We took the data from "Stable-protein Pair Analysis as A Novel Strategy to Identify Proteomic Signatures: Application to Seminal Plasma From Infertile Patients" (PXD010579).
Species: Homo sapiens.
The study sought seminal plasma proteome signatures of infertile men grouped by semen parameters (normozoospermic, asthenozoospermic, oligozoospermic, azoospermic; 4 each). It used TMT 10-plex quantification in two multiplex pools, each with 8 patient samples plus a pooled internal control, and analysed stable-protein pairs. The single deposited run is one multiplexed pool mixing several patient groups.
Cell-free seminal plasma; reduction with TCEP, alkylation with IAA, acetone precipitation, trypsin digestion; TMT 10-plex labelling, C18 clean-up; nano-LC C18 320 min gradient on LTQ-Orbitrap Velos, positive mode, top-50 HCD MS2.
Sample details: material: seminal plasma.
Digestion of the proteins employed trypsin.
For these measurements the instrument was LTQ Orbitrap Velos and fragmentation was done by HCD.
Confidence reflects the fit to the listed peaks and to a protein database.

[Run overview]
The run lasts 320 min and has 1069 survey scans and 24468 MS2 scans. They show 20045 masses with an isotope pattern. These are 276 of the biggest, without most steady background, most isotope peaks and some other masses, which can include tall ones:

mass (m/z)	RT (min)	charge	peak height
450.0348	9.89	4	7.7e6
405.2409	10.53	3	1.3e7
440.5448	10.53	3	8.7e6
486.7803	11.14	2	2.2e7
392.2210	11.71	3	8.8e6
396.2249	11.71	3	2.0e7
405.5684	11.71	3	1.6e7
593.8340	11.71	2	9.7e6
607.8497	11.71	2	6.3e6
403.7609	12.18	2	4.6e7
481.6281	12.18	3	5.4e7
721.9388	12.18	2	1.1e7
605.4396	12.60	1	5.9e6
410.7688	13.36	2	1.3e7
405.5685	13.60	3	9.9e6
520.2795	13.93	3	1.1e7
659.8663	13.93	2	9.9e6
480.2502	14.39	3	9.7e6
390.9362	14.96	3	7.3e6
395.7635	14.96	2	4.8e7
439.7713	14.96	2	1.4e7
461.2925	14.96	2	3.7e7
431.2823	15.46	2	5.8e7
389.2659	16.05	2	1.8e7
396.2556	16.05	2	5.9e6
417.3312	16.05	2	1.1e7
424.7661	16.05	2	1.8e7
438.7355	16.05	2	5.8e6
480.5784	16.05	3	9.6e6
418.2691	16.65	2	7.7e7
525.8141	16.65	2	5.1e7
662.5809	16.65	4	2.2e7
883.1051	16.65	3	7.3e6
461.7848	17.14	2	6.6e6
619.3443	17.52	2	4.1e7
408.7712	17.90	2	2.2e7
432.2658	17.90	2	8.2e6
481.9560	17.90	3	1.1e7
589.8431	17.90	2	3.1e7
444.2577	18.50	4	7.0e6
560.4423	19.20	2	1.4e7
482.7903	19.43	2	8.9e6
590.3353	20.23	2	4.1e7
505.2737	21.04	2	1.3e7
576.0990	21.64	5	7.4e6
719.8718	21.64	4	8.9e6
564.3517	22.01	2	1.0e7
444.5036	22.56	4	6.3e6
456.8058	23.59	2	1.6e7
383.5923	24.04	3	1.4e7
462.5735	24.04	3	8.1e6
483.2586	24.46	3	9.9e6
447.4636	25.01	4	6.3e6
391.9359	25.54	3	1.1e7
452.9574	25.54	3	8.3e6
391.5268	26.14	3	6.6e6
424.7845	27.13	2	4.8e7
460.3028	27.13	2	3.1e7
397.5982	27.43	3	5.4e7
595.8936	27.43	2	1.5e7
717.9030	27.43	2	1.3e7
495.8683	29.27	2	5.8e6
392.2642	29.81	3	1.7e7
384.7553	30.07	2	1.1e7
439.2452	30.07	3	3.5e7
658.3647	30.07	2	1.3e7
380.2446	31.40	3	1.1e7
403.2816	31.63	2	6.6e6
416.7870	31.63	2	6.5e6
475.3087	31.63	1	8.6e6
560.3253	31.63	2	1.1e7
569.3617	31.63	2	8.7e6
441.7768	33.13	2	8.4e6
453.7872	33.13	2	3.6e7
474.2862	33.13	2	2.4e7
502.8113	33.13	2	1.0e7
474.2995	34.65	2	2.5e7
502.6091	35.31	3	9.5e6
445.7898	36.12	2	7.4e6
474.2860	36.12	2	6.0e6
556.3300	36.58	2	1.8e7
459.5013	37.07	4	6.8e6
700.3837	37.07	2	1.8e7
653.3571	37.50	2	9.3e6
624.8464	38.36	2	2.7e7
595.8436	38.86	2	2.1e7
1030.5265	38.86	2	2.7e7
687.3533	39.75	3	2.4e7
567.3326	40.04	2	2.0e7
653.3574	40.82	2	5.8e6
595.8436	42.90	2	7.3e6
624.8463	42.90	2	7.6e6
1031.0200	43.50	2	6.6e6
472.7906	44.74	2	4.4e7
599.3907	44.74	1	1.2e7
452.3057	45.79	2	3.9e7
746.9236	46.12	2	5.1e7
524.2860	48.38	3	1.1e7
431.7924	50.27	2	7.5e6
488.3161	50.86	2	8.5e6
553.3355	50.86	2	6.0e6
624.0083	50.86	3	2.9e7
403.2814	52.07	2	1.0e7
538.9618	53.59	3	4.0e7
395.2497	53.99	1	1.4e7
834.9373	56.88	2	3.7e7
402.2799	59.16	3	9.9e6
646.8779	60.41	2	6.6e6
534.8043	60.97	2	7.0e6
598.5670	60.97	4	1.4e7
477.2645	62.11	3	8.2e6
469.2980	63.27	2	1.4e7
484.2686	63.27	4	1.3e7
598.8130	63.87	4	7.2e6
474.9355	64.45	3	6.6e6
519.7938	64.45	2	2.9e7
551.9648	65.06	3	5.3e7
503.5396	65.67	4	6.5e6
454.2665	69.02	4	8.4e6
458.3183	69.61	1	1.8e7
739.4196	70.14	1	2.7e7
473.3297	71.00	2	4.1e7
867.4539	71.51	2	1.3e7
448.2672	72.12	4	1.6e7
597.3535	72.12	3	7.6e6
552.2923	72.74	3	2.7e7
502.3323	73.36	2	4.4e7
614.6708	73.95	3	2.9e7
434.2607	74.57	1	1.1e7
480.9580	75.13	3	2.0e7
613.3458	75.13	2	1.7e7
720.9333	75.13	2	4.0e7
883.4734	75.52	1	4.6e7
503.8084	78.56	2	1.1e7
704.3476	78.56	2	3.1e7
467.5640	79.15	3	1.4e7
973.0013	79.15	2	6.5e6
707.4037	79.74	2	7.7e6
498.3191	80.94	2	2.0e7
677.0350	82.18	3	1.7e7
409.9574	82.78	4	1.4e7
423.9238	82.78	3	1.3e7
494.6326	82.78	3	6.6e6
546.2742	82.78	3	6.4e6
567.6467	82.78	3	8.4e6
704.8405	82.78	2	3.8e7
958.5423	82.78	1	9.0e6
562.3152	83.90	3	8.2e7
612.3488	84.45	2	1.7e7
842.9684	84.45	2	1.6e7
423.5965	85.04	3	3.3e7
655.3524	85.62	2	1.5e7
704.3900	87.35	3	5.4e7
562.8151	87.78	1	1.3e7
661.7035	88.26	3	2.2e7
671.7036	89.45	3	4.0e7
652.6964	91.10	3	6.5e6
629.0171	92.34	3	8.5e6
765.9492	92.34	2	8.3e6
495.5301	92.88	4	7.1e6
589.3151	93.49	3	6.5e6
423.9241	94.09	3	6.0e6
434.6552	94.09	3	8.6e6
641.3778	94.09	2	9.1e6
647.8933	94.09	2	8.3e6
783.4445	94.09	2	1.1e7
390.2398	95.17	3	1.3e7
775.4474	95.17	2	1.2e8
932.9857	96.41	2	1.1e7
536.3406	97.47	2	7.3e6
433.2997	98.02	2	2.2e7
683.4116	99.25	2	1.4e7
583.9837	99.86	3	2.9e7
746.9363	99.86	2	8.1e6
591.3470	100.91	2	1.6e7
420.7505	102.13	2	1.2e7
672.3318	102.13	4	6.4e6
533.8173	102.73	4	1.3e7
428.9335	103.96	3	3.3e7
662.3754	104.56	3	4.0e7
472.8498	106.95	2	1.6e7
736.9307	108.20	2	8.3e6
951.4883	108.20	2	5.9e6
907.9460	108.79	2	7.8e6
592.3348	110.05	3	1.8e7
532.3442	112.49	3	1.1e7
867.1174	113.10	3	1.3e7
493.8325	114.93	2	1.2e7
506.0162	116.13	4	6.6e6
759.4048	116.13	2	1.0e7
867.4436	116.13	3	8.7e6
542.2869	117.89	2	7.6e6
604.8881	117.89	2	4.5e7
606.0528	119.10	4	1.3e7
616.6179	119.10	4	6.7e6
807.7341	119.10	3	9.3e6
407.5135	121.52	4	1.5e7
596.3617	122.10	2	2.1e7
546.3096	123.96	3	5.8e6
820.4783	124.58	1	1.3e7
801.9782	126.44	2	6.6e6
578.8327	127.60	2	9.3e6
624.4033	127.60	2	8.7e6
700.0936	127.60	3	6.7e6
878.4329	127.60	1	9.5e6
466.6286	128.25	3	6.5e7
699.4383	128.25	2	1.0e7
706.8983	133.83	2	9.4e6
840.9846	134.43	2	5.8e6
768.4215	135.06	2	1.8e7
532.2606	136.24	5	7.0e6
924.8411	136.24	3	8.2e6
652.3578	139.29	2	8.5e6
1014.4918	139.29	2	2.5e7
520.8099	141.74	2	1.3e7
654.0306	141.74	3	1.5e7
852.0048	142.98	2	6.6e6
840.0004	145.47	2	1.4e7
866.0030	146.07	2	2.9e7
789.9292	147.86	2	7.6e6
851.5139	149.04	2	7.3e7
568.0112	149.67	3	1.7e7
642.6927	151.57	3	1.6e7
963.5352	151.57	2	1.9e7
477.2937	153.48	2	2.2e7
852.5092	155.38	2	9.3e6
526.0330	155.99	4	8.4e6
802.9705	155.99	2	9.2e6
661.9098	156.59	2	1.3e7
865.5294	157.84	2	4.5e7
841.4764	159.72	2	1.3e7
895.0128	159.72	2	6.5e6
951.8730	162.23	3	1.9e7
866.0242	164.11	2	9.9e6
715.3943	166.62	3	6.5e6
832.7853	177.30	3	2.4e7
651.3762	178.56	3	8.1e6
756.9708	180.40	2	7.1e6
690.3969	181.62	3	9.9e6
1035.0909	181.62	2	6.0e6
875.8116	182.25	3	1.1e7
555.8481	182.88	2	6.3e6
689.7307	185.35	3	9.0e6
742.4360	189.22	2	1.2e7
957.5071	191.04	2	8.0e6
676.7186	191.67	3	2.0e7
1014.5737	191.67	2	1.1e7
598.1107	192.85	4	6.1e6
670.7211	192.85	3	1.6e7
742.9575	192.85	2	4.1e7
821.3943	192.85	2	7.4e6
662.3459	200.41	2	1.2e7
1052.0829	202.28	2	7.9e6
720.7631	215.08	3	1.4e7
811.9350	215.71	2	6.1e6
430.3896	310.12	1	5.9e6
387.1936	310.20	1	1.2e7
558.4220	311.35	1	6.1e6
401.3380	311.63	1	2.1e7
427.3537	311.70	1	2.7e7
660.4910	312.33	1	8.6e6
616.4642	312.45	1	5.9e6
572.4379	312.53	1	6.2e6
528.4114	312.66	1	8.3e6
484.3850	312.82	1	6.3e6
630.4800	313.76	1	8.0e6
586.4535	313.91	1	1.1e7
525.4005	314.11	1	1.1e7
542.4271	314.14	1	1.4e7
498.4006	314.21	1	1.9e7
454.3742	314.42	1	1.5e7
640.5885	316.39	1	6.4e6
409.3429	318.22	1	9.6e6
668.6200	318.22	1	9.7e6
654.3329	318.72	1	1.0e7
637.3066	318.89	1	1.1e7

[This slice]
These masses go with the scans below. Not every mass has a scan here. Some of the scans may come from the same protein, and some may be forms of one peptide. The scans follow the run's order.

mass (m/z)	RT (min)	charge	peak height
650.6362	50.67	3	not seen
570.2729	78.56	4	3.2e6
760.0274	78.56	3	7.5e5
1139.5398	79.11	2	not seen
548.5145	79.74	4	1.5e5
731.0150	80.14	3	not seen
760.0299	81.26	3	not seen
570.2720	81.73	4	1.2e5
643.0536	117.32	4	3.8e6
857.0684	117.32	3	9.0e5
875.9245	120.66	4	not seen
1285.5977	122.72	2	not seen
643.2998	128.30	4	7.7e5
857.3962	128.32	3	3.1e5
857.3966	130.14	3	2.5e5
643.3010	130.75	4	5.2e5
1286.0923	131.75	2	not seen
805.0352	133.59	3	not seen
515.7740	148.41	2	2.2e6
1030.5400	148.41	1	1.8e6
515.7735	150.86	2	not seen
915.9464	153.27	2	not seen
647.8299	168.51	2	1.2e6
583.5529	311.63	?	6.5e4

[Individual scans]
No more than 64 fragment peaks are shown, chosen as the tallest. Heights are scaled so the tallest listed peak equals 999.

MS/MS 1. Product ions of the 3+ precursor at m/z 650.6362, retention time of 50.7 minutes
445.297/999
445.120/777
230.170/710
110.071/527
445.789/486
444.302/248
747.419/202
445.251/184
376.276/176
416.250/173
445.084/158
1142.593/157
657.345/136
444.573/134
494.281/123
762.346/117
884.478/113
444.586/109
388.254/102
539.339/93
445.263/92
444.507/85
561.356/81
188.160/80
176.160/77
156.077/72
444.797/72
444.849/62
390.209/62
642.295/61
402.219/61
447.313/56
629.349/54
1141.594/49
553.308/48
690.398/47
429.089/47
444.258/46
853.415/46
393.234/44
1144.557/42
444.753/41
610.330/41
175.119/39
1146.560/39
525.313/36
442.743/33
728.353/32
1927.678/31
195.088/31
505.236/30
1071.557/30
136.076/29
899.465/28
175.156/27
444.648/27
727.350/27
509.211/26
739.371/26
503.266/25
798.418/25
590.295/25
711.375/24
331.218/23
Best candidate: (tmt)-YTYHVDANDHDQSR (75%)
Source protein: Semenogelin-1 (SEMG1, P04279), if the peptide is right
Peak labels: 175.119 -> y1, 390.209 -> y3, 505.236 -> y4, 642.295 -> y5, 393.234 -> b1, 494.281 -> b2, 657.345 -> b3, 629.349 -> a3, 110.071 -> imm(H), 136.076 -> imm(Y), 230.170 -> intact tag

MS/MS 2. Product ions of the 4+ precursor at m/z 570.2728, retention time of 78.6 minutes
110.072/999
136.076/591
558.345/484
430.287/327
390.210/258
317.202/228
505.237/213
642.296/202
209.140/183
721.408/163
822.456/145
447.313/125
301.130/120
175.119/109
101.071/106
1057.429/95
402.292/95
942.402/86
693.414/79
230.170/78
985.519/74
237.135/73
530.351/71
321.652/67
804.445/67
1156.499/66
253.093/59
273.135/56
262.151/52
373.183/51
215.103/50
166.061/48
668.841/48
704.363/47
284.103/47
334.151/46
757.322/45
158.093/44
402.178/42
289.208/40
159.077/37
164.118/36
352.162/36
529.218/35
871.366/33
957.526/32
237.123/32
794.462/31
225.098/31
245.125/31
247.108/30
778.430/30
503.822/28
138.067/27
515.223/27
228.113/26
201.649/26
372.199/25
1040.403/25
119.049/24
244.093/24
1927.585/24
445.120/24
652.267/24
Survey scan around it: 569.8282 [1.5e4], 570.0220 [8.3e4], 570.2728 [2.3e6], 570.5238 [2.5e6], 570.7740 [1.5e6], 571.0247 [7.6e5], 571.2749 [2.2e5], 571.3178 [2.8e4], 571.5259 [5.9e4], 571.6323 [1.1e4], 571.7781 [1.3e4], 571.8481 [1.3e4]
Best candidate: (tmt)-SIQYTYHVDANDHDQSR (99%)
Source protein: Semenogelin-1 (SEMG1, P04279)
Peak labels: 175.119 -> y1, 262.151 -> y2, 390.210 -> y3, 505.237 -> y4, 642.296 -> y5, 321.652 -> y5^2, 757.322 -> y6, 871.366 -> y7, 942.402 -> y8, 1057.429 -> y9, 529.218 -> y9^2, 1156.499 -> y10, 317.202 -> b1, 430.287 -> b2, 558.345 -> b3, 721.408 -> b4, 822.456 -> b5, 985.519 -> b6, 668.841 -> b9^2, 704.363 -> b10^2, 158.093 -> y1-NH3, 245.125 -> y2-NH3, 372.199 -> y3-H2O, 373.183 -> y3-NH3, 1040.403 -> y9-NH3, 804.445 -> b5-H2O, 289.208 -> a1, 402.292 -> a2, 530.351 -> a3, 693.414 -> a4, 794.462 -> a5, 957.526 -> a6, 209.140 -> internal-HV-CO, 215.103 -> internal-VD, 225.098 -> internal-DH-CO, 237.135 -> internal-HV, 244.093 -> internal-DQ, 253.093 -> internal-DH, 273.135 -> internal-YH-CO, 301.130 -> internal-YH, 352.162 -> internal-HVD, 402.178 -> internal-TYH, 515.223 -> internal-YHVD, 101.071 -> imm(Q), 110.072 -> imm(H), 136.076 -> imm(Y), 230.170 -> intact tag

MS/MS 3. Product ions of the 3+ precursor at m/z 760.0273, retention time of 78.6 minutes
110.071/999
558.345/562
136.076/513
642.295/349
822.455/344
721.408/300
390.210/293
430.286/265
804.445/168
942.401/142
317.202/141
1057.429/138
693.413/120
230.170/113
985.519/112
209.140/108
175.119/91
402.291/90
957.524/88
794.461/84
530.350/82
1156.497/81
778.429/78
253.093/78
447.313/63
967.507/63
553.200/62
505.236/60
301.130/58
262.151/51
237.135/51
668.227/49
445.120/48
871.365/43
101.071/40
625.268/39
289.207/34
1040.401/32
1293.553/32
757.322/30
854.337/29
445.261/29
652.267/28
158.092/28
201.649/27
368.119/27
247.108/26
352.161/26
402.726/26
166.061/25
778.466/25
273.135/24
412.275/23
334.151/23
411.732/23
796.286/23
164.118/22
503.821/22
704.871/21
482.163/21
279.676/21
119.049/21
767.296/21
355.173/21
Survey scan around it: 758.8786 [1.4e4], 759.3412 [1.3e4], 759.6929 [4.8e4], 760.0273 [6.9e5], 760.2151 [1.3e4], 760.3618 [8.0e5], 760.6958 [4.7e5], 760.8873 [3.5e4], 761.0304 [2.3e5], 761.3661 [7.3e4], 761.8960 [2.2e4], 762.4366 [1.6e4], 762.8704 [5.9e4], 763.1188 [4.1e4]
The same neutral mass as scan 2, in a different charge state and at about the same time. Recurring here: that scan's y3, y4, y5, y6, y7, y8, y9 and y10.
Best candidate: (tmt)-SIQYTYHVDANDHDQSR (99%)
Source protein: Semenogelin-1 (SEMG1, P04279)
Peak labels: 175.119 -> y1, 262.151 -> y2, 390.210 -> y3, 505.236 -> y4, 642.295 -> y5, 757.322 -> y6, 871.365 -> y7, 942.401 -> y8, 1057.429 -> y9, 1156.497 -> y10, 1293.553 -> y11, 317.202 -> b1, 430.286 -> b2, 558.345 -> b3, 721.408 -> b4, 822.455 -> b5, 985.519 -> b6, 158.092 -> y1-NH3, 625.268 -> y5-NH3, 854.337 -> y7-NH3, 1040.401 -> y9-NH3, 412.275 -> b2-H2O, 804.445 -> b5-H2O, 967.507 -> b6-H2O, 289.207 -> a1, 402.291 -> a2, 530.350 -> a3, 693.413 -> a4, 794.461 -> a5, 957.524 -> a6, 209.140 -> internal-HV-CO, 237.135 -> internal-HV, 253.093 -> internal-DH, 273.135 -> internal-YH-CO, 301.130 -> internal-YH, 352.161 -> internal-HVD, 368.119 -> internal-DHD, 482.163 -> internal-NDHD, 101.071 -> imm(Q), 110.071 -> imm(H), 136.076 -> imm(Y), 230.170 -> intact tag

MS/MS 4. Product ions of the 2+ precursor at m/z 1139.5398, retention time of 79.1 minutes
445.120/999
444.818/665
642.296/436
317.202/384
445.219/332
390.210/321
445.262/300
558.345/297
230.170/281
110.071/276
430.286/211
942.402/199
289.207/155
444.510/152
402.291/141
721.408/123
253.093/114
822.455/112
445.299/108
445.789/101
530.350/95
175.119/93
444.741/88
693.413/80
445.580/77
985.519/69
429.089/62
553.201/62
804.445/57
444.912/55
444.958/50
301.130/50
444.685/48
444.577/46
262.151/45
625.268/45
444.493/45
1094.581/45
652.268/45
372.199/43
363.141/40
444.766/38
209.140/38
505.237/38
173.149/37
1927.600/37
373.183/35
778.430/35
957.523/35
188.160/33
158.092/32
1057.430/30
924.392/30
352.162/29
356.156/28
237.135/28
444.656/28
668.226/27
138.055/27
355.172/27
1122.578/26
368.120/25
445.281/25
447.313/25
The same neutral mass as scan 2, in a different charge state. Recurring here: that scan's b6, y1, y2, y3, y4, y5, y8 and y9.
Best candidate: (tmt)-SIQYTYHVDANDHDQSR (99%)
Source protein: Semenogelin-1 (SEMG1, P04279)
Peak labels: 175.119 -> y1, 262.151 -> y2, 390.210 -> y3, 505.237 -> y4, 642.296 -> y5, 942.402 -> y8, 1057.430 -> y9, 317.202 -> b1, 430.286 -> b2, 558.345 -> b3, 721.408 -> b4, 822.455 -> b5, 985.519 -> b6, 1122.578 -> b7, 158.092 -> y1-NH3, 372.199 -> y3-H2O, 373.183 -> y3-NH3, 625.268 -> y5-NH3, 924.392 -> y8-H2O, 804.445 -> b5-H2O, 289.207 -> a1, 402.291 -> a2, 530.350 -> a3, 693.413 -> a4, 957.523 -> a6, 1094.581 -> a7, 209.140 -> internal-HV-CO, 237.135 -> internal-HV, 253.093 -> internal-DH, 301.130 -> internal-YH, 352.162 -> internal-HVD, 368.120 -> internal-DHD, 110.071 -> imm(H), 230.170 -> intact tag

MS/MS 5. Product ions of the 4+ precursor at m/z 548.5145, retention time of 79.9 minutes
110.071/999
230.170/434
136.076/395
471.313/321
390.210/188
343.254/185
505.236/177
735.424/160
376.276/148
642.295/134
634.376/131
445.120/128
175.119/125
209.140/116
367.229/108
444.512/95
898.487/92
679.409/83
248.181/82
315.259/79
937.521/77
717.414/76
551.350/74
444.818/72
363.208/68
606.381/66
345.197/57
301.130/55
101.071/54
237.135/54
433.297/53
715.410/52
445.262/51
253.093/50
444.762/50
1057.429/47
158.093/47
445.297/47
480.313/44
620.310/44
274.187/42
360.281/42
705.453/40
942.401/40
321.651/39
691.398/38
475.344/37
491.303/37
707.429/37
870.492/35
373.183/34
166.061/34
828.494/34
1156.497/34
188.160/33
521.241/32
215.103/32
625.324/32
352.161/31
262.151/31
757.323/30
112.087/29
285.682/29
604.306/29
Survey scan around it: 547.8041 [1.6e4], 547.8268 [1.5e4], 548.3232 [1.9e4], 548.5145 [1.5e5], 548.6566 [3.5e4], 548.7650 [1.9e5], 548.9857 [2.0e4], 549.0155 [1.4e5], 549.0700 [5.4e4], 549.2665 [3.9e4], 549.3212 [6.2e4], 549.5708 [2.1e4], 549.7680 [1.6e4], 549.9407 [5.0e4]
Relative to scan 3, this peptide measures about 87.03 Da lighter. Recurring here: that scan's y2, y3, y4, y5, y6, y8, y9 and y10. Moved by the same mass: scan 3's b2 to 343.254 (b1 here), b3 to 471.313 (b2 here), b4 to 634.376 (b3 here), b5 to 735.424 (b4 here), b6 to 898.487 (b5 here).
Best candidate: (tmt)-IQYTYHVDANDHDQSR (99%)
Source protein: Semenogelin-1 (SEMG1, P04279)
Peak labels: 175.119 -> y1, 262.151 -> y2, 390.210 -> y3, 505.236 -> y4, 642.295 -> y5, 321.651 -> y5^2, 757.323 -> y6, 942.401 -> y8, 1057.429 -> y9, 1156.497 -> y10, 343.254 -> b1, 471.313 -> b2, 634.376 -> b3, 735.424 -> b4, 898.487 -> b5, 625.324 -> b8^2, 158.093 -> y1-NH3, 373.183 -> y3-NH3, 717.414 -> b4-H2O, 315.259 -> a1, 606.381 -> a3, 707.429 -> a4, 870.492 -> a5, 209.140 -> internal-HV-CO, 215.103 -> internal-VD, 237.135 -> internal-HV, 253.093 -> internal-DH, 301.130 -> internal-YH, 352.161 -> internal-HVD, 101.071 -> imm(Q), 110.071 -> imm(H), 112.087 -> imm(R-NH3), 136.076 -> imm(Y), 230.170 -> intact tag

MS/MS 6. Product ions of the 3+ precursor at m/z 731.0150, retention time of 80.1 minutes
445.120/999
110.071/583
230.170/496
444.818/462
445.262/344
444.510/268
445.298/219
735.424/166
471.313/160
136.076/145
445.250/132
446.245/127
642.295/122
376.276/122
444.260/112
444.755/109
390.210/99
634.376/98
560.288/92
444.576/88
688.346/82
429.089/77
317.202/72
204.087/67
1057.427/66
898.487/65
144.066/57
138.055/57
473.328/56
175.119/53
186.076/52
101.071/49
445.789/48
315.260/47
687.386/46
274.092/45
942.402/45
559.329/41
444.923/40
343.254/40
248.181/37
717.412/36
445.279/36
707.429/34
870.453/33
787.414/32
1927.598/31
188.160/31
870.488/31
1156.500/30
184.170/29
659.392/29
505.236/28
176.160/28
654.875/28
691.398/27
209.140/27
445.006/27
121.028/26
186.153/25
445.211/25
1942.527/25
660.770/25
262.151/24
The same neutral mass as scan 5, at another charge and at about the same time. Shared peaks include that scan's y1, y2, y3, y4, y5, y8, y9 and y10.
Best candidate: (tmt)-IQYTYHVDANDHDQSR (99%)
Source protein: Semenogelin-1 (SEMG1, P04279)
Peak labels: 175.119 -> y1, 262.151 -> y2, 390.210 -> y3, 505.236 -> y4, 642.295 -> y5, 942.402 -> y8, 1057.427 -> y9, 1156.500 -> y10, 343.254 -> b1, 471.313 -> b2, 634.376 -> b3, 735.424 -> b4, 898.487 -> b5, 717.412 -> b4-H2O, 315.260 -> a1, 707.429 -> a4, 870.488 -> a5, 101.071 -> imm(Q), 110.071 -> imm(H), 136.076 -> imm(Y), 230.170 -> intact tag

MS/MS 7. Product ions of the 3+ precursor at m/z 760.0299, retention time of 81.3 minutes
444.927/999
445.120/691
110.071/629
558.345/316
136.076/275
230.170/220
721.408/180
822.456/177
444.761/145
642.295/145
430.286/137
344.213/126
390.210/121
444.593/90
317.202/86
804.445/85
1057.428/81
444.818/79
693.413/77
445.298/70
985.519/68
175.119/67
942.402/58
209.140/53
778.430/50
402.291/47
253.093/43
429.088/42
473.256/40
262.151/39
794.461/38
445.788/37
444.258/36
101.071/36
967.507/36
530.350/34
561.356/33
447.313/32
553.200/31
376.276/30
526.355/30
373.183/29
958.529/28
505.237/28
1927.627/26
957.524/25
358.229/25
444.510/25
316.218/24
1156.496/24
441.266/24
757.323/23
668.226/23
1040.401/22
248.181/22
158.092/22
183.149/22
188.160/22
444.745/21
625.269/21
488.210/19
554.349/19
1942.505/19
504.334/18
Same neutral mass as scan 4, at another charge, but 2 min later. The peaks in common include that scan's b6, y1, y2, y3, y4, y5, y8 and y9.
Best candidate: (tmt)-SIQYTYHVDANDHDQSR (99%)
Source protein: Semenogelin-1 (SEMG1, P04279)
Peak labels: 175.119 -> y1, 262.151 -> y2, 390.210 -> y3, 505.237 -> y4, 642.295 -> y5, 757.323 -> y6, 942.402 -> y8, 1057.428 -> y9, 1156.496 -> y10, 317.202 -> b1, 430.286 -> b2, 558.345 -> b3, 721.408 -> b4, 822.456 -> b5, 985.519 -> b6, 158.092 -> y1-NH3, 373.183 -> y3-NH3, 488.210 -> y4-NH3, 625.269 -> y5-NH3, 1040.401 -> y9-NH3, 804.445 -> b5-H2O, 967.507 -> b6-H2O, 402.291 -> a2, 530.350 -> a3, 693.413 -> a4, 794.461 -> a5, 957.524 -> a6, 253.093 -> internal-DH, 101.071 -> imm(Q), 110.071 -> imm(H), 136.076 -> imm(Y), 230.170 -> intact tag, 958.529 -> a6 iso1

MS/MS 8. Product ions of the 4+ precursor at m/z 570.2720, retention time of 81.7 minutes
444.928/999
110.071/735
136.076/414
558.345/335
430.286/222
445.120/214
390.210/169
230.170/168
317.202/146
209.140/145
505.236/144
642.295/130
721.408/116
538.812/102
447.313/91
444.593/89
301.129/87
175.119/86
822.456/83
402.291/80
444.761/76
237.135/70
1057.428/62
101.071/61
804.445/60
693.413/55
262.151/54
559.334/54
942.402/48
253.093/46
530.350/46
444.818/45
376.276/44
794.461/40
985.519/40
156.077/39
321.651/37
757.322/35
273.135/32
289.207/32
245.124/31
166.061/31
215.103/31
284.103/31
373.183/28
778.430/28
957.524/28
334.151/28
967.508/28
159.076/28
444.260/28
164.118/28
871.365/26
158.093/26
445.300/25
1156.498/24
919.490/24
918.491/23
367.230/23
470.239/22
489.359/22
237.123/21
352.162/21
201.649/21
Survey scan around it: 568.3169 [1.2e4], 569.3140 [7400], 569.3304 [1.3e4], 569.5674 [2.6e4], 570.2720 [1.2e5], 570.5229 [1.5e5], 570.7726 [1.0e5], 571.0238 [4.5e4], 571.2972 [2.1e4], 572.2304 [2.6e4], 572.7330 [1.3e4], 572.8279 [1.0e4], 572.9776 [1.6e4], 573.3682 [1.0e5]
The same neutral mass as scan 3, in a different charge state, but 3 min later. Recurring here: that scan's y3, y4, y5, y6, y7, y8, y9 and y10.
Best candidate: (tmt)-SIQYTYHVDANDHDQSR (99%)
Source protein: Semenogelin-1 (SEMG1, P04279)
Peak labels: 175.119 -> y1, 262.151 -> y2, 390.210 -> y3, 505.236 -> y4, 642.295 -> y5, 321.651 -> y5^2, 757.322 -> y6, 871.365 -> y7, 942.402 -> y8, 1057.428 -> y9, 1156.498 -> y10, 317.202 -> b1, 430.286 -> b2, 558.345 -> b3, 721.408 -> b4, 822.456 -> b5, 985.519 -> b6, 158.093 -> y1-NH3, 245.124 -> y2-NH3, 373.183 -> y3-NH3, 804.445 -> b5-H2O, 967.508 -> b6-H2O, 289.207 -> a1, 402.291 -> a2, 530.350 -> a3, 693.413 -> a4, 794.461 -> a5, 957.524 -> a6, 209.140 -> internal-HV-CO, 215.103 -> internal-VD, 237.135 -> internal-HV, 253.093 -> internal-DH, 273.135 -> internal-YH-CO, 301.129 -> internal-YH, 352.162 -> internal-HVD, 101.071 -> imm(Q), 110.071 -> imm(H), 136.076 -> imm(Y), 230.170 -> intact tag

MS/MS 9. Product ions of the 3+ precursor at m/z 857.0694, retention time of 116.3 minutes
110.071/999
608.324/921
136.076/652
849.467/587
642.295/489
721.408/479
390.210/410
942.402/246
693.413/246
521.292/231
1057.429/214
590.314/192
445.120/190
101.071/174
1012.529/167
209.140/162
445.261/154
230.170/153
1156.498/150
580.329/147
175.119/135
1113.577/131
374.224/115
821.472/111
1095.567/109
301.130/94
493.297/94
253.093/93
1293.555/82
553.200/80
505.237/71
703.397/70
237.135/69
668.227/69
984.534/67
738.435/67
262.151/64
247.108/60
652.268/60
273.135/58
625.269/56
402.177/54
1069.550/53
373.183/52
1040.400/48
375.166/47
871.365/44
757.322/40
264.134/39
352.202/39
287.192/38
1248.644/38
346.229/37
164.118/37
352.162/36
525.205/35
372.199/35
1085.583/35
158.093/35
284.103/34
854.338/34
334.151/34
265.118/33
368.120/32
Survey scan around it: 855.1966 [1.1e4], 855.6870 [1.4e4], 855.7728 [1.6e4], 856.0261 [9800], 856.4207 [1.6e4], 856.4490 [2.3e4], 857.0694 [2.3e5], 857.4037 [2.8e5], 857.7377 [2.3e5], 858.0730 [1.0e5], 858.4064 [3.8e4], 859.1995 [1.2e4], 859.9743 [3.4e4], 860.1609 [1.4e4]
Compared with scan 7, the neutral mass is about 291.12 Da heavier. The peaks in common include scan 7's y2, y3, y4, y5, y6, y8, y9 and y10. Shifted by that mass: scan 7's b1 to 608.324 (b4 here), b2 to 721.408 (b5 here), b3 to 849.467 (b6 here), b4 to 1012.529 (b7 here), b5 to 1113.577 (b8 here).
Best candidate: (tmt)-GSFSIQYTYHVDANDHDQSR (99%)
Source protein: Semenogelin-1 (SEMG1, P04279)
Peak labels: 175.119 -> y1, 262.151 -> y2, 390.210 -> y3, 505.237 -> y4, 642.295 -> y5, 757.322 -> y6, 871.365 -> y7, 942.402 -> y8, 1057.429 -> y9, 1156.498 -> y10, 1293.555 -> y11, 287.192 -> b1, 374.224 -> b2, 521.292 -> b3, 608.324 -> b4, 721.408 -> b5, 849.467 -> b6, 1012.529 -> b7, 1113.577 -> b8, 158.093 -> y1-NH3, 372.199 -> y3-H2O, 373.183 -> y3-NH3, 625.269 -> y5-NH3, 854.338 -> y7-NH3, 1040.400 -> y9-NH3, 590.314 -> b4-H2O, 703.397 -> b5-H2O, 1095.567 -> b8-H2O, 346.229 -> a2, 493.297 -> a3, 580.329 -> a4, 693.413 -> a5, 821.472 -> a6, 984.534 -> a7, 1085.583 -> a8, 209.140 -> internal-HV-CO, 237.135 -> internal-HV, 247.108 -> internal-YT-H2O, 253.093 -> internal-DH, 265.118 -> internal-YT, 273.135 -> internal-YH-CO, 301.130 -> internal-YH, 352.162 -> internal-HVD, 368.120 -> internal-DHD, 402.177 -> internal-TYH, 101.071 -> imm(Q), 110.071 -> imm(H), 136.076 -> imm(Y), 230.170 -> intact tag

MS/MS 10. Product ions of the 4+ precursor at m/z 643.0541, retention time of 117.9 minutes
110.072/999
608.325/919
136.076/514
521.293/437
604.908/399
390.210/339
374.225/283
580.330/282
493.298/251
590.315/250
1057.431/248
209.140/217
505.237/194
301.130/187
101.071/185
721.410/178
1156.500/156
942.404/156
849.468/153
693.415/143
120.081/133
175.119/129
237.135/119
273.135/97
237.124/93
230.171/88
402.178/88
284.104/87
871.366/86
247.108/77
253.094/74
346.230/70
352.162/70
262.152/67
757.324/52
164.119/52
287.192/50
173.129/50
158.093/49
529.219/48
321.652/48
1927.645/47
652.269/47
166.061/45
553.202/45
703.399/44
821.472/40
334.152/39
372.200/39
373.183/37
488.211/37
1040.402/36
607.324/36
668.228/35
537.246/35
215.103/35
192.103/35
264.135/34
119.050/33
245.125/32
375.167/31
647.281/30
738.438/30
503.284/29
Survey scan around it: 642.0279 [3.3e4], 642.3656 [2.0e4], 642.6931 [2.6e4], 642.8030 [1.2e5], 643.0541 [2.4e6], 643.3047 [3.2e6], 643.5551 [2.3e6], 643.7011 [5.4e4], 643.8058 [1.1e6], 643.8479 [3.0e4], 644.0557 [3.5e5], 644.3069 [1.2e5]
The same neutral mass as scan 9, at another charge, but 2 min later. The peaks in common include scan 9's y2, y3, y4, y6, y7, y8, y9 and y10.
Best candidate: (tmt)-GSFSIQYTYHVDANDHDQSR (99%)
Source protein: Semenogelin-1 (SEMG1, P04279)
Peak labels: 175.119 -> y1, 262.152 -> y2, 390.210 -> y3, 505.237 -> y4, 321.652 -> y5^2, 757.324 -> y6, 871.366 -> y7, 942.404 -> y8, 1057.431 -> y9, 529.219 -> y9^2, 1156.500 -> y10, 647.281 -> y11^2, 287.192 -> b1, 374.225 -> b2, 521.293 -> b3, 608.325 -> b4, 721.410 -> b5, 849.468 -> b6, 158.093 -> y1-NH3, 245.125 -> y2-NH3, 372.200 -> y3-H2O, 373.183 -> y3-NH3, 488.211 -> y4-NH3, 1040.402 -> y9-NH3, 503.284 -> b3-H2O, 590.315 -> b4-H2O, 703.399 -> b5-H2O, 346.230 -> a2, 493.298 -> a3, 580.330 -> a4, 693.415 -> a5, 821.472 -> a6, 209.140 -> internal-HV-CO, 215.103 -> internal-VD, 237.135 -> internal-HV, 253.094 -> internal-DH, 273.135 -> internal-YH-CO, 301.130 -> internal-YH, 352.162 -> internal-HVD, 402.178 -> internal-TYH, 101.071 -> imm(Q), 110.072 -> imm(H), 120.081 -> imm(F), 136.076 -> imm(Y), 230.171 -> intact tag

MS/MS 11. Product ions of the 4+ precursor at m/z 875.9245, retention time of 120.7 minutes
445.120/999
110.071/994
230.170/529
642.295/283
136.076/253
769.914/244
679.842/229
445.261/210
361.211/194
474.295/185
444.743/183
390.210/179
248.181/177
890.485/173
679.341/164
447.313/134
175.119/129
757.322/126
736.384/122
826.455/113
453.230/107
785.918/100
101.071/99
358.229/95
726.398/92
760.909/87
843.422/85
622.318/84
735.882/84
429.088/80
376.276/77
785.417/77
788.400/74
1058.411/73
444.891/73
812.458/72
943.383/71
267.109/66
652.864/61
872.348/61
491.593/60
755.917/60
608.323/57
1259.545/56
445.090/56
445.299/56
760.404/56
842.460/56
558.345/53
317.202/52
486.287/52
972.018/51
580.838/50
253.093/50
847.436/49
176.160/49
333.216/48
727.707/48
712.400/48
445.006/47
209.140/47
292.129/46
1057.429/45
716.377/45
Compared with scan 10, the neutral mass is about 931.48 Da heavier. Recurring here: that scan's y1, y3 and y6.
Best candidate: (tmt)-QQTESK(tmt)GSFSIQYTYHVDAN(deam)DHDQSR (99%)
Source protein: Semenogelin-1 (SEMG1, P04279)
Peak labels: 175.119 -> y1, 390.210 -> y3, 642.295 -> y5, 757.322 -> y6, 872.348 -> y7, 943.383 -> y8, 1058.411 -> y9, 358.229 -> b1, 486.287 -> b2, 716.377 -> b4, 580.838 -> b6^2, 652.864 -> b8^2, 726.398 -> b9^2, 769.914 -> b10^2, 826.455 -> b11^2, 890.485 -> b12^2, 972.018 -> b13^2, 760.909 -> b10-H2O^2, 292.129 -> internal-GSF, 101.071 -> imm(Q), 110.071 -> imm(H), 136.076 -> imm(Y), 230.170 -> intact tag

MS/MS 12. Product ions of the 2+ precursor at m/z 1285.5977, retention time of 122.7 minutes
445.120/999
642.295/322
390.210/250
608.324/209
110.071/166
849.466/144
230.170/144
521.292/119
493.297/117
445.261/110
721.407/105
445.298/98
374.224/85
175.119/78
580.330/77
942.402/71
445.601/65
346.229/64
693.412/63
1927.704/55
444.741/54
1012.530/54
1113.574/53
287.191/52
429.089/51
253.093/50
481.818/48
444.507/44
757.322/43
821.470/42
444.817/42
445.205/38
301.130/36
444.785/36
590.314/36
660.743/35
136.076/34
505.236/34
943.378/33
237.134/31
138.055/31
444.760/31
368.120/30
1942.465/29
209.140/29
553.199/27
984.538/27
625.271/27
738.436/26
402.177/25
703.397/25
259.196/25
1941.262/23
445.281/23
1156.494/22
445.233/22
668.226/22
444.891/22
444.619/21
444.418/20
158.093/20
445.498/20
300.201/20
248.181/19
Best candidate: (tmt)-GSFSIQYTYHVDANDHDQSR via the M+1 peak (99%)
Source protein: Semenogelin-1 (SEMG1, P04279)
Peak labels: 175.119 -> y1, 390.210 -> y3, 505.236 -> y4, 642.295 -> y5, 757.322 -> y6, 942.402 -> y8, 1156.494 -> y10, 287.191 -> b1, 374.224 -> b2, 521.292 -> b3, 608.324 -> b4, 721.407 -> b5, 849.466 -> b6, 1012.530 -> b7, 1113.574 -> b8, 158.093 -> y1-NH3, 625.271 -> y5-NH3, 590.314 -> b4-H2O, 703.397 -> b5-H2O, 259.196 -> a1, 346.229 -> a2, 493.297 -> a3, 580.330 -> a4, 693.412 -> a5, 821.470 -> a6, 984.538 -> a7, 209.140 -> internal-HV-CO, 237.134 -> internal-HV, 253.093 -> internal-DH, 301.130 -> internal-YH, 368.120 -> internal-DHD, 402.177 -> internal-TYH, 110.071 -> imm(H), 136.076 -> imm(Y), 230.170 -> intact tag

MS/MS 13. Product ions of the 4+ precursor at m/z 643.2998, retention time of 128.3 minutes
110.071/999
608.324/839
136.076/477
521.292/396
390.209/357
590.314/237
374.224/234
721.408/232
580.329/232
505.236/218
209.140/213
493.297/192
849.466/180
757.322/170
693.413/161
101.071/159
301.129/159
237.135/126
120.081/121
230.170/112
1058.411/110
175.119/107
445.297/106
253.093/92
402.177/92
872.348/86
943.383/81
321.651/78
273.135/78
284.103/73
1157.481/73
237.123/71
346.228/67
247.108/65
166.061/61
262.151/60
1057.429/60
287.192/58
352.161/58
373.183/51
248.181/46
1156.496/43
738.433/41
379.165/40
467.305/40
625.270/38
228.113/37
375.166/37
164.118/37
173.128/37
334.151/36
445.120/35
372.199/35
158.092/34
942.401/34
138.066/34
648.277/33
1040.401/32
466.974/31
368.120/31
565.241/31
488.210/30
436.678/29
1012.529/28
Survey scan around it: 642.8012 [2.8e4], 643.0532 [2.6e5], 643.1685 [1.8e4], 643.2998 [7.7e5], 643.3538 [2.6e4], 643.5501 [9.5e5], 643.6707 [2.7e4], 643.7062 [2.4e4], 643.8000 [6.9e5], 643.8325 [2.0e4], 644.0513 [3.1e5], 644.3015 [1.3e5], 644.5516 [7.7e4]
Relative to scan 10, this peptide measures about 0.98 Da heavier. Recurring here: that scan's b5, b6, y1, y2, y3, y4, y5^2 and y6. Moved by the same mass: that scan's y7 to 872.348, y8 to 943.383, y9 to 1058.411, y10 to 1157.481.
Best candidate: (tmt)-GSFSIQYTYHVDAN(deam)DHDQSR (99%)
Source protein: Semenogelin-1 (SEMG1, P04279)
Peak labels: 175.119 -> y1, 262.151 -> y2, 390.209 -> y3, 505.236 -> y4, 321.651 -> y5^2, 757.322 -> y6, 379.165 -> y6^2, 872.348 -> y7, 436.678 -> y7^2, 943.383 -> y8, 1058.411 -> y9, 1157.481 -> y10, 287.192 -> b1, 374.224 -> b2, 521.292 -> b3, 608.324 -> b4, 721.408 -> b5, 849.466 -> b6, 1012.529 -> b7, 158.092 -> y1-NH3, 372.199 -> y3-H2O, 373.183 -> y3-NH3, 488.210 -> y4-NH3, 625.270 -> y5-NH3, 1040.401 -> y9-H2O, 590.314 -> b4-H2O, 346.228 -> a2, 493.297 -> a3, 580.329 -> a4, 693.413 -> a5, 209.140 -> internal-HV-CO, 237.135 -> internal-HV, 253.093 -> internal-DH, 273.135 -> internal-YH-CO, 301.129 -> internal-YH, 352.161 -> internal-HVD, 368.120 -> internal-N(deam)DH, 402.177 -> internal-TYH, 565.241 -> internal-YTYH, 101.071 -> imm(Q), 110.071 -> imm(H), 120.081 -> imm(F), 136.076 -> imm(Y), 230.170 -> intact tag

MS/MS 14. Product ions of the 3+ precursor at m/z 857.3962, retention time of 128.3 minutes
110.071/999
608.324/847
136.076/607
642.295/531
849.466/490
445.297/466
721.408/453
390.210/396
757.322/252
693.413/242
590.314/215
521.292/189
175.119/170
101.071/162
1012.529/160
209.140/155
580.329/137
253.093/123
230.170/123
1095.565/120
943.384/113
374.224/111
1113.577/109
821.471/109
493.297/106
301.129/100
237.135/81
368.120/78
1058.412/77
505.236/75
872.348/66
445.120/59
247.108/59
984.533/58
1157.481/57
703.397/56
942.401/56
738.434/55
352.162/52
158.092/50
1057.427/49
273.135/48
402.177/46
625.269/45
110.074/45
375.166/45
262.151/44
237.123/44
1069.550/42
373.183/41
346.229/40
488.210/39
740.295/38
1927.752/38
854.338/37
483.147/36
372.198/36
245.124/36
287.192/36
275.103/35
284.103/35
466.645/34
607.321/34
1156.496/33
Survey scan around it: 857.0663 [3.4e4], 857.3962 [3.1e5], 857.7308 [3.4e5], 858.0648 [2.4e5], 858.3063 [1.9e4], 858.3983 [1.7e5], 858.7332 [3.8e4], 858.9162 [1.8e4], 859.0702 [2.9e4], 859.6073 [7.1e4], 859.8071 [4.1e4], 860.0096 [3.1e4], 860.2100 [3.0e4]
Same neutral mass as scan 13, in a different charge state and at about the same time. Recurring here: that scan's y2, y3, y4, y6, y7, y8, y9 and y10.
Best candidate: (tmt)-GSFSIQYTYHVDAN(deam)DHDQSR (99%)
Source protein: Semenogelin-1 (SEMG1, P04279)
Peak labels: 175.119 -> y1, 262.151 -> y2, 390.210 -> y3, 505.236 -> y4, 642.295 -> y5, 757.322 -> y6, 872.348 -> y7, 943.384 -> y8, 1058.412 -> y9, 1157.481 -> y10, 287.192 -> b1, 374.224 -> b2, 521.292 -> b3, 608.324 -> b4, 721.408 -> b5, 849.466 -> b6, 1012.529 -> b7, 1113.577 -> b8, 158.092 -> y1-NH3, 245.124 -> y2-NH3, 372.198 -> y3-H2O, 373.183 -> y3-NH3, 488.210 -> y4-NH3, 625.269 -> y5-NH3, 740.295 -> y6-NH3, 854.338 -> y7-H2O, 590.314 -> b4-H2O, 703.397 -> b5-H2O, 1095.565 -> b8-H2O, 346.229 -> a2, 493.297 -> a3, 580.329 -> a4, 693.413 -> a5, 821.471 -> a6, 984.533 -> a7, 209.140 -> internal-HV-CO, 237.135 -> internal-HV, 253.093 -> internal-DH, 273.135 -> internal-YH-CO, 301.129 -> internal-YH, 352.162 -> internal-HVD, 368.120 -> internal-N(deam)DH, 402.177 -> internal-TYH, 483.147 -> internal-N(deam)DHD, 101.071 -> imm(Q), 110.071 -> imm(H), 136.076 -> imm(Y), 230.170 -> intact tag

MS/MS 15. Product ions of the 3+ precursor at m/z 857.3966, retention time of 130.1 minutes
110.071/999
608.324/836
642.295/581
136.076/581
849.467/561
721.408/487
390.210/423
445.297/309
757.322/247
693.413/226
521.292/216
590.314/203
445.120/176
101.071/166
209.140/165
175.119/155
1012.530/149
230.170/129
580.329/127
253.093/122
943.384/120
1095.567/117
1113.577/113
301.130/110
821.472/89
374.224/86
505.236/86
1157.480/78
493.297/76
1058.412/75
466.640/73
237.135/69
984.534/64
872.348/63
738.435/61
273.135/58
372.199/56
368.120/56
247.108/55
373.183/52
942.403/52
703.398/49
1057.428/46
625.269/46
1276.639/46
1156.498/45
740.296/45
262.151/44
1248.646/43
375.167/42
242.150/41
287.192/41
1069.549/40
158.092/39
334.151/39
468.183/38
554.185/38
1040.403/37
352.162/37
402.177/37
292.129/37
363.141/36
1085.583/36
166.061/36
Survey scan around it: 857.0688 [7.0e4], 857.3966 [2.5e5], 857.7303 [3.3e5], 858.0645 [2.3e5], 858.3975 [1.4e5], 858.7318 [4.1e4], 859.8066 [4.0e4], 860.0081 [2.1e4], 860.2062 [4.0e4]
The same precursor as scan 14, but 2 min later. Recurring here: scan 14's y3, y4, y5, y6, y7, y8, y9 and y10.
Best candidate: (tmt)-GSFSIQYTYHVDAN(deam)DHDQSR (99%)
Source protein: Semenogelin-1 (SEMG1, P04279)
Peak labels: 175.119 -> y1, 262.151 -> y2, 390.210 -> y3, 505.236 -> y4, 642.295 -> y5, 757.322 -> y6, 872.348 -> y7, 943.384 -> y8, 1058.412 -> y9, 1157.480 -> y10, 287.192 -> b1, 374.224 -> b2, 521.292 -> b3, 608.324 -> b4, 721.408 -> b5, 849.467 -> b6, 1012.530 -> b7, 1113.577 -> b8, 1276.639 -> b9, 158.092 -> y1-NH3, 372.199 -> y3-H2O, 373.183 -> y3-NH3, 625.269 -> y5-NH3, 740.296 -> y6-NH3, 1040.403 -> y9-H2O, 590.314 -> b4-H2O, 703.398 -> b5-H2O, 1095.567 -> b8-H2O, 493.297 -> a3, 580.329 -> a4, 693.413 -> a5, 821.472 -> a6, 984.534 -> a7, 1085.583 -> a8, 1248.646 -> a9, 209.140 -> internal-HV-CO, 237.135 -> internal-HV, 242.150 -> internal-IQ, 253.093 -> internal-DH, 273.135 -> internal-YH-CO, 292.129 -> internal-QY, 301.130 -> internal-YH, 352.162 -> internal-HVD, 368.120 -> internal-N(deam)DH, 402.177 -> internal-TYH, 468.183 -> internal-HDQS, 101.071 -> imm(Q), 110.071 -> imm(H), 136.076 -> imm(Y), 230.170 -> intact tag

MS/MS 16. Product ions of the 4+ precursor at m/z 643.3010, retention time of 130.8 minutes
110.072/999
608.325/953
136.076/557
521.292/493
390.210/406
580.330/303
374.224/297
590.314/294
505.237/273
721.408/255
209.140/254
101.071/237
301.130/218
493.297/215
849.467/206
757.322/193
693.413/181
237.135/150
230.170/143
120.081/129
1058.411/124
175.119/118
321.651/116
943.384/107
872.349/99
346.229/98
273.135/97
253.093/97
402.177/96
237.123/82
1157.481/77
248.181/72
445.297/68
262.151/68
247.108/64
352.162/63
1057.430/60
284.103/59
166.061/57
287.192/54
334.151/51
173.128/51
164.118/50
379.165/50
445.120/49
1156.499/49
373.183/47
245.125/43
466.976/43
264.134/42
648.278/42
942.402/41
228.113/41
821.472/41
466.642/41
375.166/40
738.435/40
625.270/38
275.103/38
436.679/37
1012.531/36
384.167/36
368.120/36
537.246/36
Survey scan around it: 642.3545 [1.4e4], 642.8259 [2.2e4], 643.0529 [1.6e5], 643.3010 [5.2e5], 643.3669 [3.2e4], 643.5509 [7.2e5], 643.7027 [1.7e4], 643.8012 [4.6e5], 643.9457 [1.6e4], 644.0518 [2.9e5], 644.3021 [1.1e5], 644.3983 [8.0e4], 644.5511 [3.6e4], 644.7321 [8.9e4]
The same precursor as scan 13, but 2 min later. Shared peaks include that scan's y5^2, y6, y6^2, y7, y7^2, y8, y9 and y10.
Best candidate: (tmt)-GSFSIQYTYHVDAN(deam)DHDQSR (99%)
Source protein: Semenogelin-1 (SEMG1, P04279)
Peak labels: 175.119 -> y1, 262.151 -> y2, 390.210 -> y3, 505.237 -> y4, 321.651 -> y5^2, 757.322 -> y6, 379.165 -> y6^2, 872.349 -> y7, 436.679 -> y7^2, 943.384 -> y8, 1058.411 -> y9, 1157.481 -> y10, 287.192 -> b1, 374.224 -> b2, 521.292 -> b3, 608.325 -> b4, 721.408 -> b5, 849.467 -> b6, 1012.531 -> b7, 245.125 -> y2-NH3, 373.183 -> y3-NH3, 625.270 -> y5-NH3, 590.314 -> b4-H2O, 346.229 -> a2, 493.297 -> a3, 580.330 -> a4, 693.413 -> a5, 821.472 -> a6, 209.140 -> internal-HV-CO, 237.135 -> internal-HV, 253.093 -> internal-DH, 273.135 -> internal-YH-CO, 301.130 -> internal-YH, 352.162 -> internal-HVD, 368.120 -> internal-N(deam)DH, 384.167 -> internal-TYH-H2O, 402.177 -> internal-TYH, 101.071 -> imm(Q), 110.072 -> imm(H), 120.081 -> imm(F), 136.076 -> imm(Y), 230.170 -> intact tag

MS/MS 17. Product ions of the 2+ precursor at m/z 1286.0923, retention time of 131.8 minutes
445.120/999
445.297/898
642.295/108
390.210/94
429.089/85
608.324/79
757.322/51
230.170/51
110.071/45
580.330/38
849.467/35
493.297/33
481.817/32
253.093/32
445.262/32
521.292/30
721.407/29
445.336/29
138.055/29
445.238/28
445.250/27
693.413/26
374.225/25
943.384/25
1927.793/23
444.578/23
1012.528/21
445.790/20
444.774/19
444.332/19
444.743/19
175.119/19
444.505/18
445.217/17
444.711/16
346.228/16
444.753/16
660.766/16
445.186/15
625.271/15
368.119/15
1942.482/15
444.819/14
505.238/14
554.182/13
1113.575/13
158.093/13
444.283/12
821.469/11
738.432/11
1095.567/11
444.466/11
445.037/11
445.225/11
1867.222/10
Best candidate: (tmt)-GSFSIQYTYHVDAN(deam)DHDQSR via the M+1 peak (90%)
Source protein: Semenogelin-1 (SEMG1, P04279)
Peak labels: 175.119 -> y1, 390.210 -> y3, 505.238 -> y4, 642.295 -> y5, 757.322 -> y6, 943.384 -> y8, 374.225 -> b2, 521.292 -> b3, 608.324 -> b4, 721.407 -> b5, 849.467 -> b6, 1012.528 -> b7, 1113.575 -> b8, 158.093 -> y1-NH3, 625.271 -> y5-NH3, 1095.567 -> b8-H2O, 346.228 -> a2, 493.297 -> a3, 580.330 -> a4, 693.413 -> a5, 821.469 -> a6, 368.119 -> internal-N(deam)DH, 110.071 -> imm(H), 230.170 -> intact tag

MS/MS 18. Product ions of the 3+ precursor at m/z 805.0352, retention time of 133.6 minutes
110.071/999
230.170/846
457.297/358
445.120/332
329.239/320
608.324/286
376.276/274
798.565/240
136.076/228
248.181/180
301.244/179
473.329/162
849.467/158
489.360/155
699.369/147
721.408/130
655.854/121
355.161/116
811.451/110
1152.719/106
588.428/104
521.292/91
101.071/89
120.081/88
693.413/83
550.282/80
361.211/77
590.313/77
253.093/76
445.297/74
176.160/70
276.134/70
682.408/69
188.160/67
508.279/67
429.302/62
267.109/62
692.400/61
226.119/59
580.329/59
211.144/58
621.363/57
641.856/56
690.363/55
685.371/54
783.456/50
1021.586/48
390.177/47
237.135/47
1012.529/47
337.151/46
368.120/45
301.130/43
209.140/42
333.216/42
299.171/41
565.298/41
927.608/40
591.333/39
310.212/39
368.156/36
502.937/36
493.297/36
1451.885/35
Against scan 9, this peptide measures about 156.10 Da lighter. Shared peaks include that scan's b3, b4, b5, b6 and b7.
Best candidate: (tmt)-GSFSIQYTYHVDANDHDQS (70%)
Source protein: Semenogelin-1 (SEMG1, P04279), if the peptide is right
Peak labels: 521.292 -> b3, 608.324 -> b4, 721.408 -> b5, 849.467 -> b6, 1012.529 -> b7, 590.313 -> b4-H2O, 493.297 -> a3, 580.329 -> a4, 693.413 -> a5, 368.120 -> internal-DHD, 101.071 -> imm(Q), 110.071 -> imm(H), 120.081 -> imm(F), 136.076 -> imm(Y), 230.170 -> intact tag

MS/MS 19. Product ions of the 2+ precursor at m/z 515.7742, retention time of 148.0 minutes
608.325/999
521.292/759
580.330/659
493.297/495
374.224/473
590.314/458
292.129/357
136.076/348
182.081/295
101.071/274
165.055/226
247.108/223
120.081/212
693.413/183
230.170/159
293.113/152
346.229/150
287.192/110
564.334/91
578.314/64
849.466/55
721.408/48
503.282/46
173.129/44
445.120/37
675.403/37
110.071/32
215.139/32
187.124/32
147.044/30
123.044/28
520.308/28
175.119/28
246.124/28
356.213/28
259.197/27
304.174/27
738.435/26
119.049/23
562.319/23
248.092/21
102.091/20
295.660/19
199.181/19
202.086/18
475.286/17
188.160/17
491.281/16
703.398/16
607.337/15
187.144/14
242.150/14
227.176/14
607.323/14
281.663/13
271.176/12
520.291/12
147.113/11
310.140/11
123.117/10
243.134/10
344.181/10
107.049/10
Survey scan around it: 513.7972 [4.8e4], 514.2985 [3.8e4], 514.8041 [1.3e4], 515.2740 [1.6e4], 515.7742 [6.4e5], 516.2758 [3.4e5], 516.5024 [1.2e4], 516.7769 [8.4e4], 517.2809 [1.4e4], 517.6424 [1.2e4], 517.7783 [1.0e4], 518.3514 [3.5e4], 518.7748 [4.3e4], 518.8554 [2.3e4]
Against scan 9, this peptide measures about 1538.65 Da lighter. The peaks in common include scan 9's b1, b2, b3, b4, b5 and b6.
Best candidate: (tmt)-GSFSIQY (99%)
Source protein: Semenogelin-1 (SEMG1, P04279)
Peak labels: 182.081 -> y1, 310.140 -> y2, 287.192 -> b1, 374.224 -> b2, 521.292 -> b3, 608.325 -> b4, 721.408 -> b5, 849.466 -> b6, 292.129 -> y2-H2O, 293.113 -> y2-NH3, 356.213 -> b2-H2O, 503.282 -> b3-H2O, 590.314 -> b4-H2O, 703.398 -> b5-H2O, 259.197 -> a1, 346.229 -> a2, 493.297 -> a3, 580.330 -> a4, 693.413 -> a5, 242.150 -> internal-IQ, 101.071 -> imm(Q), 120.081 -> imm(F), 136.076 -> imm(Y), 230.170 -> intact tag

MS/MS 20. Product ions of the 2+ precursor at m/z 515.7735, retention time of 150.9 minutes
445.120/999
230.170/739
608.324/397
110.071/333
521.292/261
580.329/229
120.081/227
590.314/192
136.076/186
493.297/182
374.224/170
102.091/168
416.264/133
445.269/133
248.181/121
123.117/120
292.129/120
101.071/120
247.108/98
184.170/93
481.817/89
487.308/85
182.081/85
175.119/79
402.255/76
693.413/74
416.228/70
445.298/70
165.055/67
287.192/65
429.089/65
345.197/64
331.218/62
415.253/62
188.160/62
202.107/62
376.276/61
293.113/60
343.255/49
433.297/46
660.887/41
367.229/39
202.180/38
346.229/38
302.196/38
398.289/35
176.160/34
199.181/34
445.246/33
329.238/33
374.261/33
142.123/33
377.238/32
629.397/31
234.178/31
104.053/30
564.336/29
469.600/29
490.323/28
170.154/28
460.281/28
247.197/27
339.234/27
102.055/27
Same precursor as scan 19, but 3 min later. Shared peaks include scan 19's b1, b2, b3, b4 and y1.
Best candidate: (tmt)-GSFSIQY (95%)
Source protein: Semenogelin-1 (SEMG1, P04279)
Peak labels: 182.081 -> y1, 287.192 -> b1, 374.224 -> b2, 521.292 -> b3, 608.324 -> b4, 292.129 -> y2-H2O, 293.113 -> y2-NH3, 590.314 -> b4-H2O, 346.229 -> a2, 493.297 -> a3, 580.329 -> a4, 101.071 -> imm(Q), 120.081 -> imm(F), 136.076 -> imm(Y), 230.170 -> intact tag

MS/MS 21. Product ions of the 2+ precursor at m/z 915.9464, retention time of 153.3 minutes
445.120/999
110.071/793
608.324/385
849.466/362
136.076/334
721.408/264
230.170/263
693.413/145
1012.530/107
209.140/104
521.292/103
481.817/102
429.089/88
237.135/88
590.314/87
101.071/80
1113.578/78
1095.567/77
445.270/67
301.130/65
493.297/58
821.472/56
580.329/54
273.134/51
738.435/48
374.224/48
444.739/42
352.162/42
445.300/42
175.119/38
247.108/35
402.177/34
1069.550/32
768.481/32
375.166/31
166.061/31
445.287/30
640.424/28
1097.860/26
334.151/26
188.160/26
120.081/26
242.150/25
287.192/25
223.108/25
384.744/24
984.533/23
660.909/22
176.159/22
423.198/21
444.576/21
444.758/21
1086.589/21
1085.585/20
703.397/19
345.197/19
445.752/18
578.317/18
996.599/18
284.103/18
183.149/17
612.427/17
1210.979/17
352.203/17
Compared with scan 9, this peptide measures about 738.31 Da lighter. Recurring here: scan 9's b1, b2, b3, b4, b5, b6, b7 and b8.
Best candidate: (tmt)-GSFSIQYTYHVDAN (99%)
Source protein: Semenogelin-1 (SEMG1, P04279)
Peak labels: 287.192 -> b1, 374.224 -> b2, 521.292 -> b3, 608.324 -> b4, 721.408 -> b5, 849.466 -> b6, 1012.530 -> b7, 1113.578 -> b8, 590.314 -> b4-H2O, 703.397 -> b5-H2O, 1095.567 -> b8-H2O, 493.297 -> a3, 580.329 -> a4, 693.413 -> a5, 821.472 -> a6, 984.533 -> a7, 1085.585 -> a8, 209.140 -> internal-HV-CO, 237.135 -> internal-HV, 242.150 -> internal-IQ, 273.134 -> internal-YH-CO, 301.130 -> internal-YH, 352.162 -> internal-HVD, 402.177 -> internal-TYH, 423.198 -> internal-HVDA, 101.071 -> imm(Q), 110.071 -> imm(H), 120.081 -> imm(F), 136.076 -> imm(Y), 230.170 -> intact tag, 1086.589 -> a8 iso1

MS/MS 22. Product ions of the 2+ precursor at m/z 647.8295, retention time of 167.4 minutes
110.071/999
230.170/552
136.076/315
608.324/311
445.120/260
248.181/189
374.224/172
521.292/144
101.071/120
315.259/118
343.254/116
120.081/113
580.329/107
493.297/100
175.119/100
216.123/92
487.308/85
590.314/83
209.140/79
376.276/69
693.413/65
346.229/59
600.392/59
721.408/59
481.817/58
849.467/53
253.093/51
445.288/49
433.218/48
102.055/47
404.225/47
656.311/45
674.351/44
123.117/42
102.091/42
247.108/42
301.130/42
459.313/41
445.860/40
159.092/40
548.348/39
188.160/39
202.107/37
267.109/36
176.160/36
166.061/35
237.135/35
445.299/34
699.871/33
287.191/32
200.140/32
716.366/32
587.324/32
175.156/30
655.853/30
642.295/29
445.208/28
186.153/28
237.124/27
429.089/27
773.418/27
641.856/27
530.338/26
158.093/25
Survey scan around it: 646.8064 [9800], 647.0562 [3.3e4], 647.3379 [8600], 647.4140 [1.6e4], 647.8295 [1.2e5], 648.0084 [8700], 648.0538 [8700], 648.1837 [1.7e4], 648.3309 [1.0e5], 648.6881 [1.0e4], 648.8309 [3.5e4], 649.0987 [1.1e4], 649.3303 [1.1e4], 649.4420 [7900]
Compared with scan 19, the neutral mass is about 264.11 Da heavier. The peaks in common include scan 19's b1, b2, b3, b4, b5 and b6.
Best candidate: (tmt)-GSFSIQYTY (95%)
Source protein: Semenogelin-1 (SEMG1, P04279)
Peak labels: 287.191 -> b1, 374.224 -> b2, 521.292 -> b3, 608.324 -> b4, 721.408 -> b5, 849.467 -> b6, 590.314 -> b4-H2O, 346.229 -> a2, 493.297 -> a3, 580.329 -> a4, 693.413 -> a5, 101.071 -> imm(Q), 120.081 -> imm(F), 136.076 -> imm(Y), 230.170 -> intact tag

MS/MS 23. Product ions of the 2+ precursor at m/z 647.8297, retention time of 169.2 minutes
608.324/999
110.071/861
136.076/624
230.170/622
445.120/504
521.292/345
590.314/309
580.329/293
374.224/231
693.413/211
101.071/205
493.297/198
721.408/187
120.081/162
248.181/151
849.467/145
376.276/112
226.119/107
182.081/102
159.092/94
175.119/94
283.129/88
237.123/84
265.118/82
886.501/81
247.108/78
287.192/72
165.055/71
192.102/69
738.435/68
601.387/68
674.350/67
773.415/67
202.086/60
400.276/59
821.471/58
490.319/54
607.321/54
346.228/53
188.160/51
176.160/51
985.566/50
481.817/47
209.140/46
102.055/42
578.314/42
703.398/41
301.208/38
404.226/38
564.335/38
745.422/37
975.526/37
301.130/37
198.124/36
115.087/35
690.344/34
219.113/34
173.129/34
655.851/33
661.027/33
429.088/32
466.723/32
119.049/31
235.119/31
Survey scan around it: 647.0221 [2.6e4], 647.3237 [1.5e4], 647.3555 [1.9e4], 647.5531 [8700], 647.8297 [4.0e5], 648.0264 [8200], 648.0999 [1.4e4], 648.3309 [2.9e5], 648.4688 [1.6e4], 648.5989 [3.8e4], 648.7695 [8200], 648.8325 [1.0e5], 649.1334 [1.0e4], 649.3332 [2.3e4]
Same precursor as scan 22, but 2 min later. Recurring here: that scan's b1, b2, b3, b4, b5 and b6.
Best candidate: (tmt)-GSFSIQYTY (99%)
Source protein: Semenogelin-1 (SEMG1, P04279)
Peak labels: 182.081 -> y1, 283.129 -> y2, 287.192 -> b1, 374.224 -> b2, 521.292 -> b3, 608.324 -> b4, 721.408 -> b5, 849.467 -> b6, 265.118 -> y2-H2O, 590.314 -> b4-H2O, 703.398 -> b5-H2O, 346.228 -> a2, 493.297 -> a3, 580.329 -> a4, 693.413 -> a5, 821.471 -> a6, 101.071 -> imm(Q), 120.081 -> imm(F), 136.076 -> imm(Y), 230.170 -> intact tag

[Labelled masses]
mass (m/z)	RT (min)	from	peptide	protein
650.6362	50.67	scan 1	(tmt)-YTYHVDANDHDQSR (uncertain)	SEMG1, if the peptide is right
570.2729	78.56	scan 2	(tmt)-SIQYTYHVDANDHDQSR	SEMG1
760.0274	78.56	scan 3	(tmt)-SIQYTYHVDANDHDQSR	SEMG1
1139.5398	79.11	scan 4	(tmt)-SIQYTYHVDANDHDQSR	SEMG1
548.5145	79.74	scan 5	(tmt)-IQYTYHVDANDHDQSR	SEMG1
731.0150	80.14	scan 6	(tmt)-IQYTYHVDANDHDQSR	SEMG1
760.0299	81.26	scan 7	(tmt)-SIQYTYHVDANDHDQSR	SEMG1
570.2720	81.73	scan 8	(tmt)-SIQYTYHVDANDHDQSR	SEMG1
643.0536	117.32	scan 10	(tmt)-GSFSIQYTYHVDANDHDQSR	SEMG1
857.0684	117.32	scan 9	(tmt)-GSFSIQYTYHVDANDHDQSR	SEMG1
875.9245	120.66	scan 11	(tmt)-QQTESK(tmt)GSFSIQYTYHVDAN(deam)DHDQSR	SEMG1
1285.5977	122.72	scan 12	(tmt)-GSFSIQYTYHVDANDHDQSR via the M+1 peak	SEMG1
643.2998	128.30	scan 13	(tmt)-GSFSIQYTYHVDAN(deam)DHDQSR	SEMG1
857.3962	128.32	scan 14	(tmt)-GSFSIQYTYHVDAN(deam)DHDQSR	SEMG1
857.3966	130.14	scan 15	(tmt)-GSFSIQYTYHVDAN(deam)DHDQSR	SEMG1
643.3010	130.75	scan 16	(tmt)-GSFSIQYTYHVDAN(deam)DHDQSR	SEMG1
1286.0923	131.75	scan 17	(tmt)-GSFSIQYTYHVDAN(deam)DHDQSR via the M+1 peak	SEMG1
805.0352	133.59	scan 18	(tmt)-GSFSIQYTYHVDANDHDQS (uncertain)	SEMG1, if the peptide is right
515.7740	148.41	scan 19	(tmt)-GSFSIQY	SEMG1
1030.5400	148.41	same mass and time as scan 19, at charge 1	(tmt)-GSFSIQY	SEMG1
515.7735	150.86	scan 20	(tmt)-GSFSIQY	SEMG1
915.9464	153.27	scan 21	(tmt)-GSFSIQYTYHVDAN	SEMG1
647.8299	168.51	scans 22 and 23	(tmt)-GSFSIQYTY	SEMG1
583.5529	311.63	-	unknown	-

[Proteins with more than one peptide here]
- Scans 2, 3, 4, 5, 6, 7, 8, 9, 10, 11, 12, 13, 14, 15, 16, 17, 19, 20, 21, 22 and 23: 7 peptides of Semenogelin-1 (SEMG1, P04279). These scans cover residues 55-80 of its 462 residues. Scans 1 and 18 may belong here too.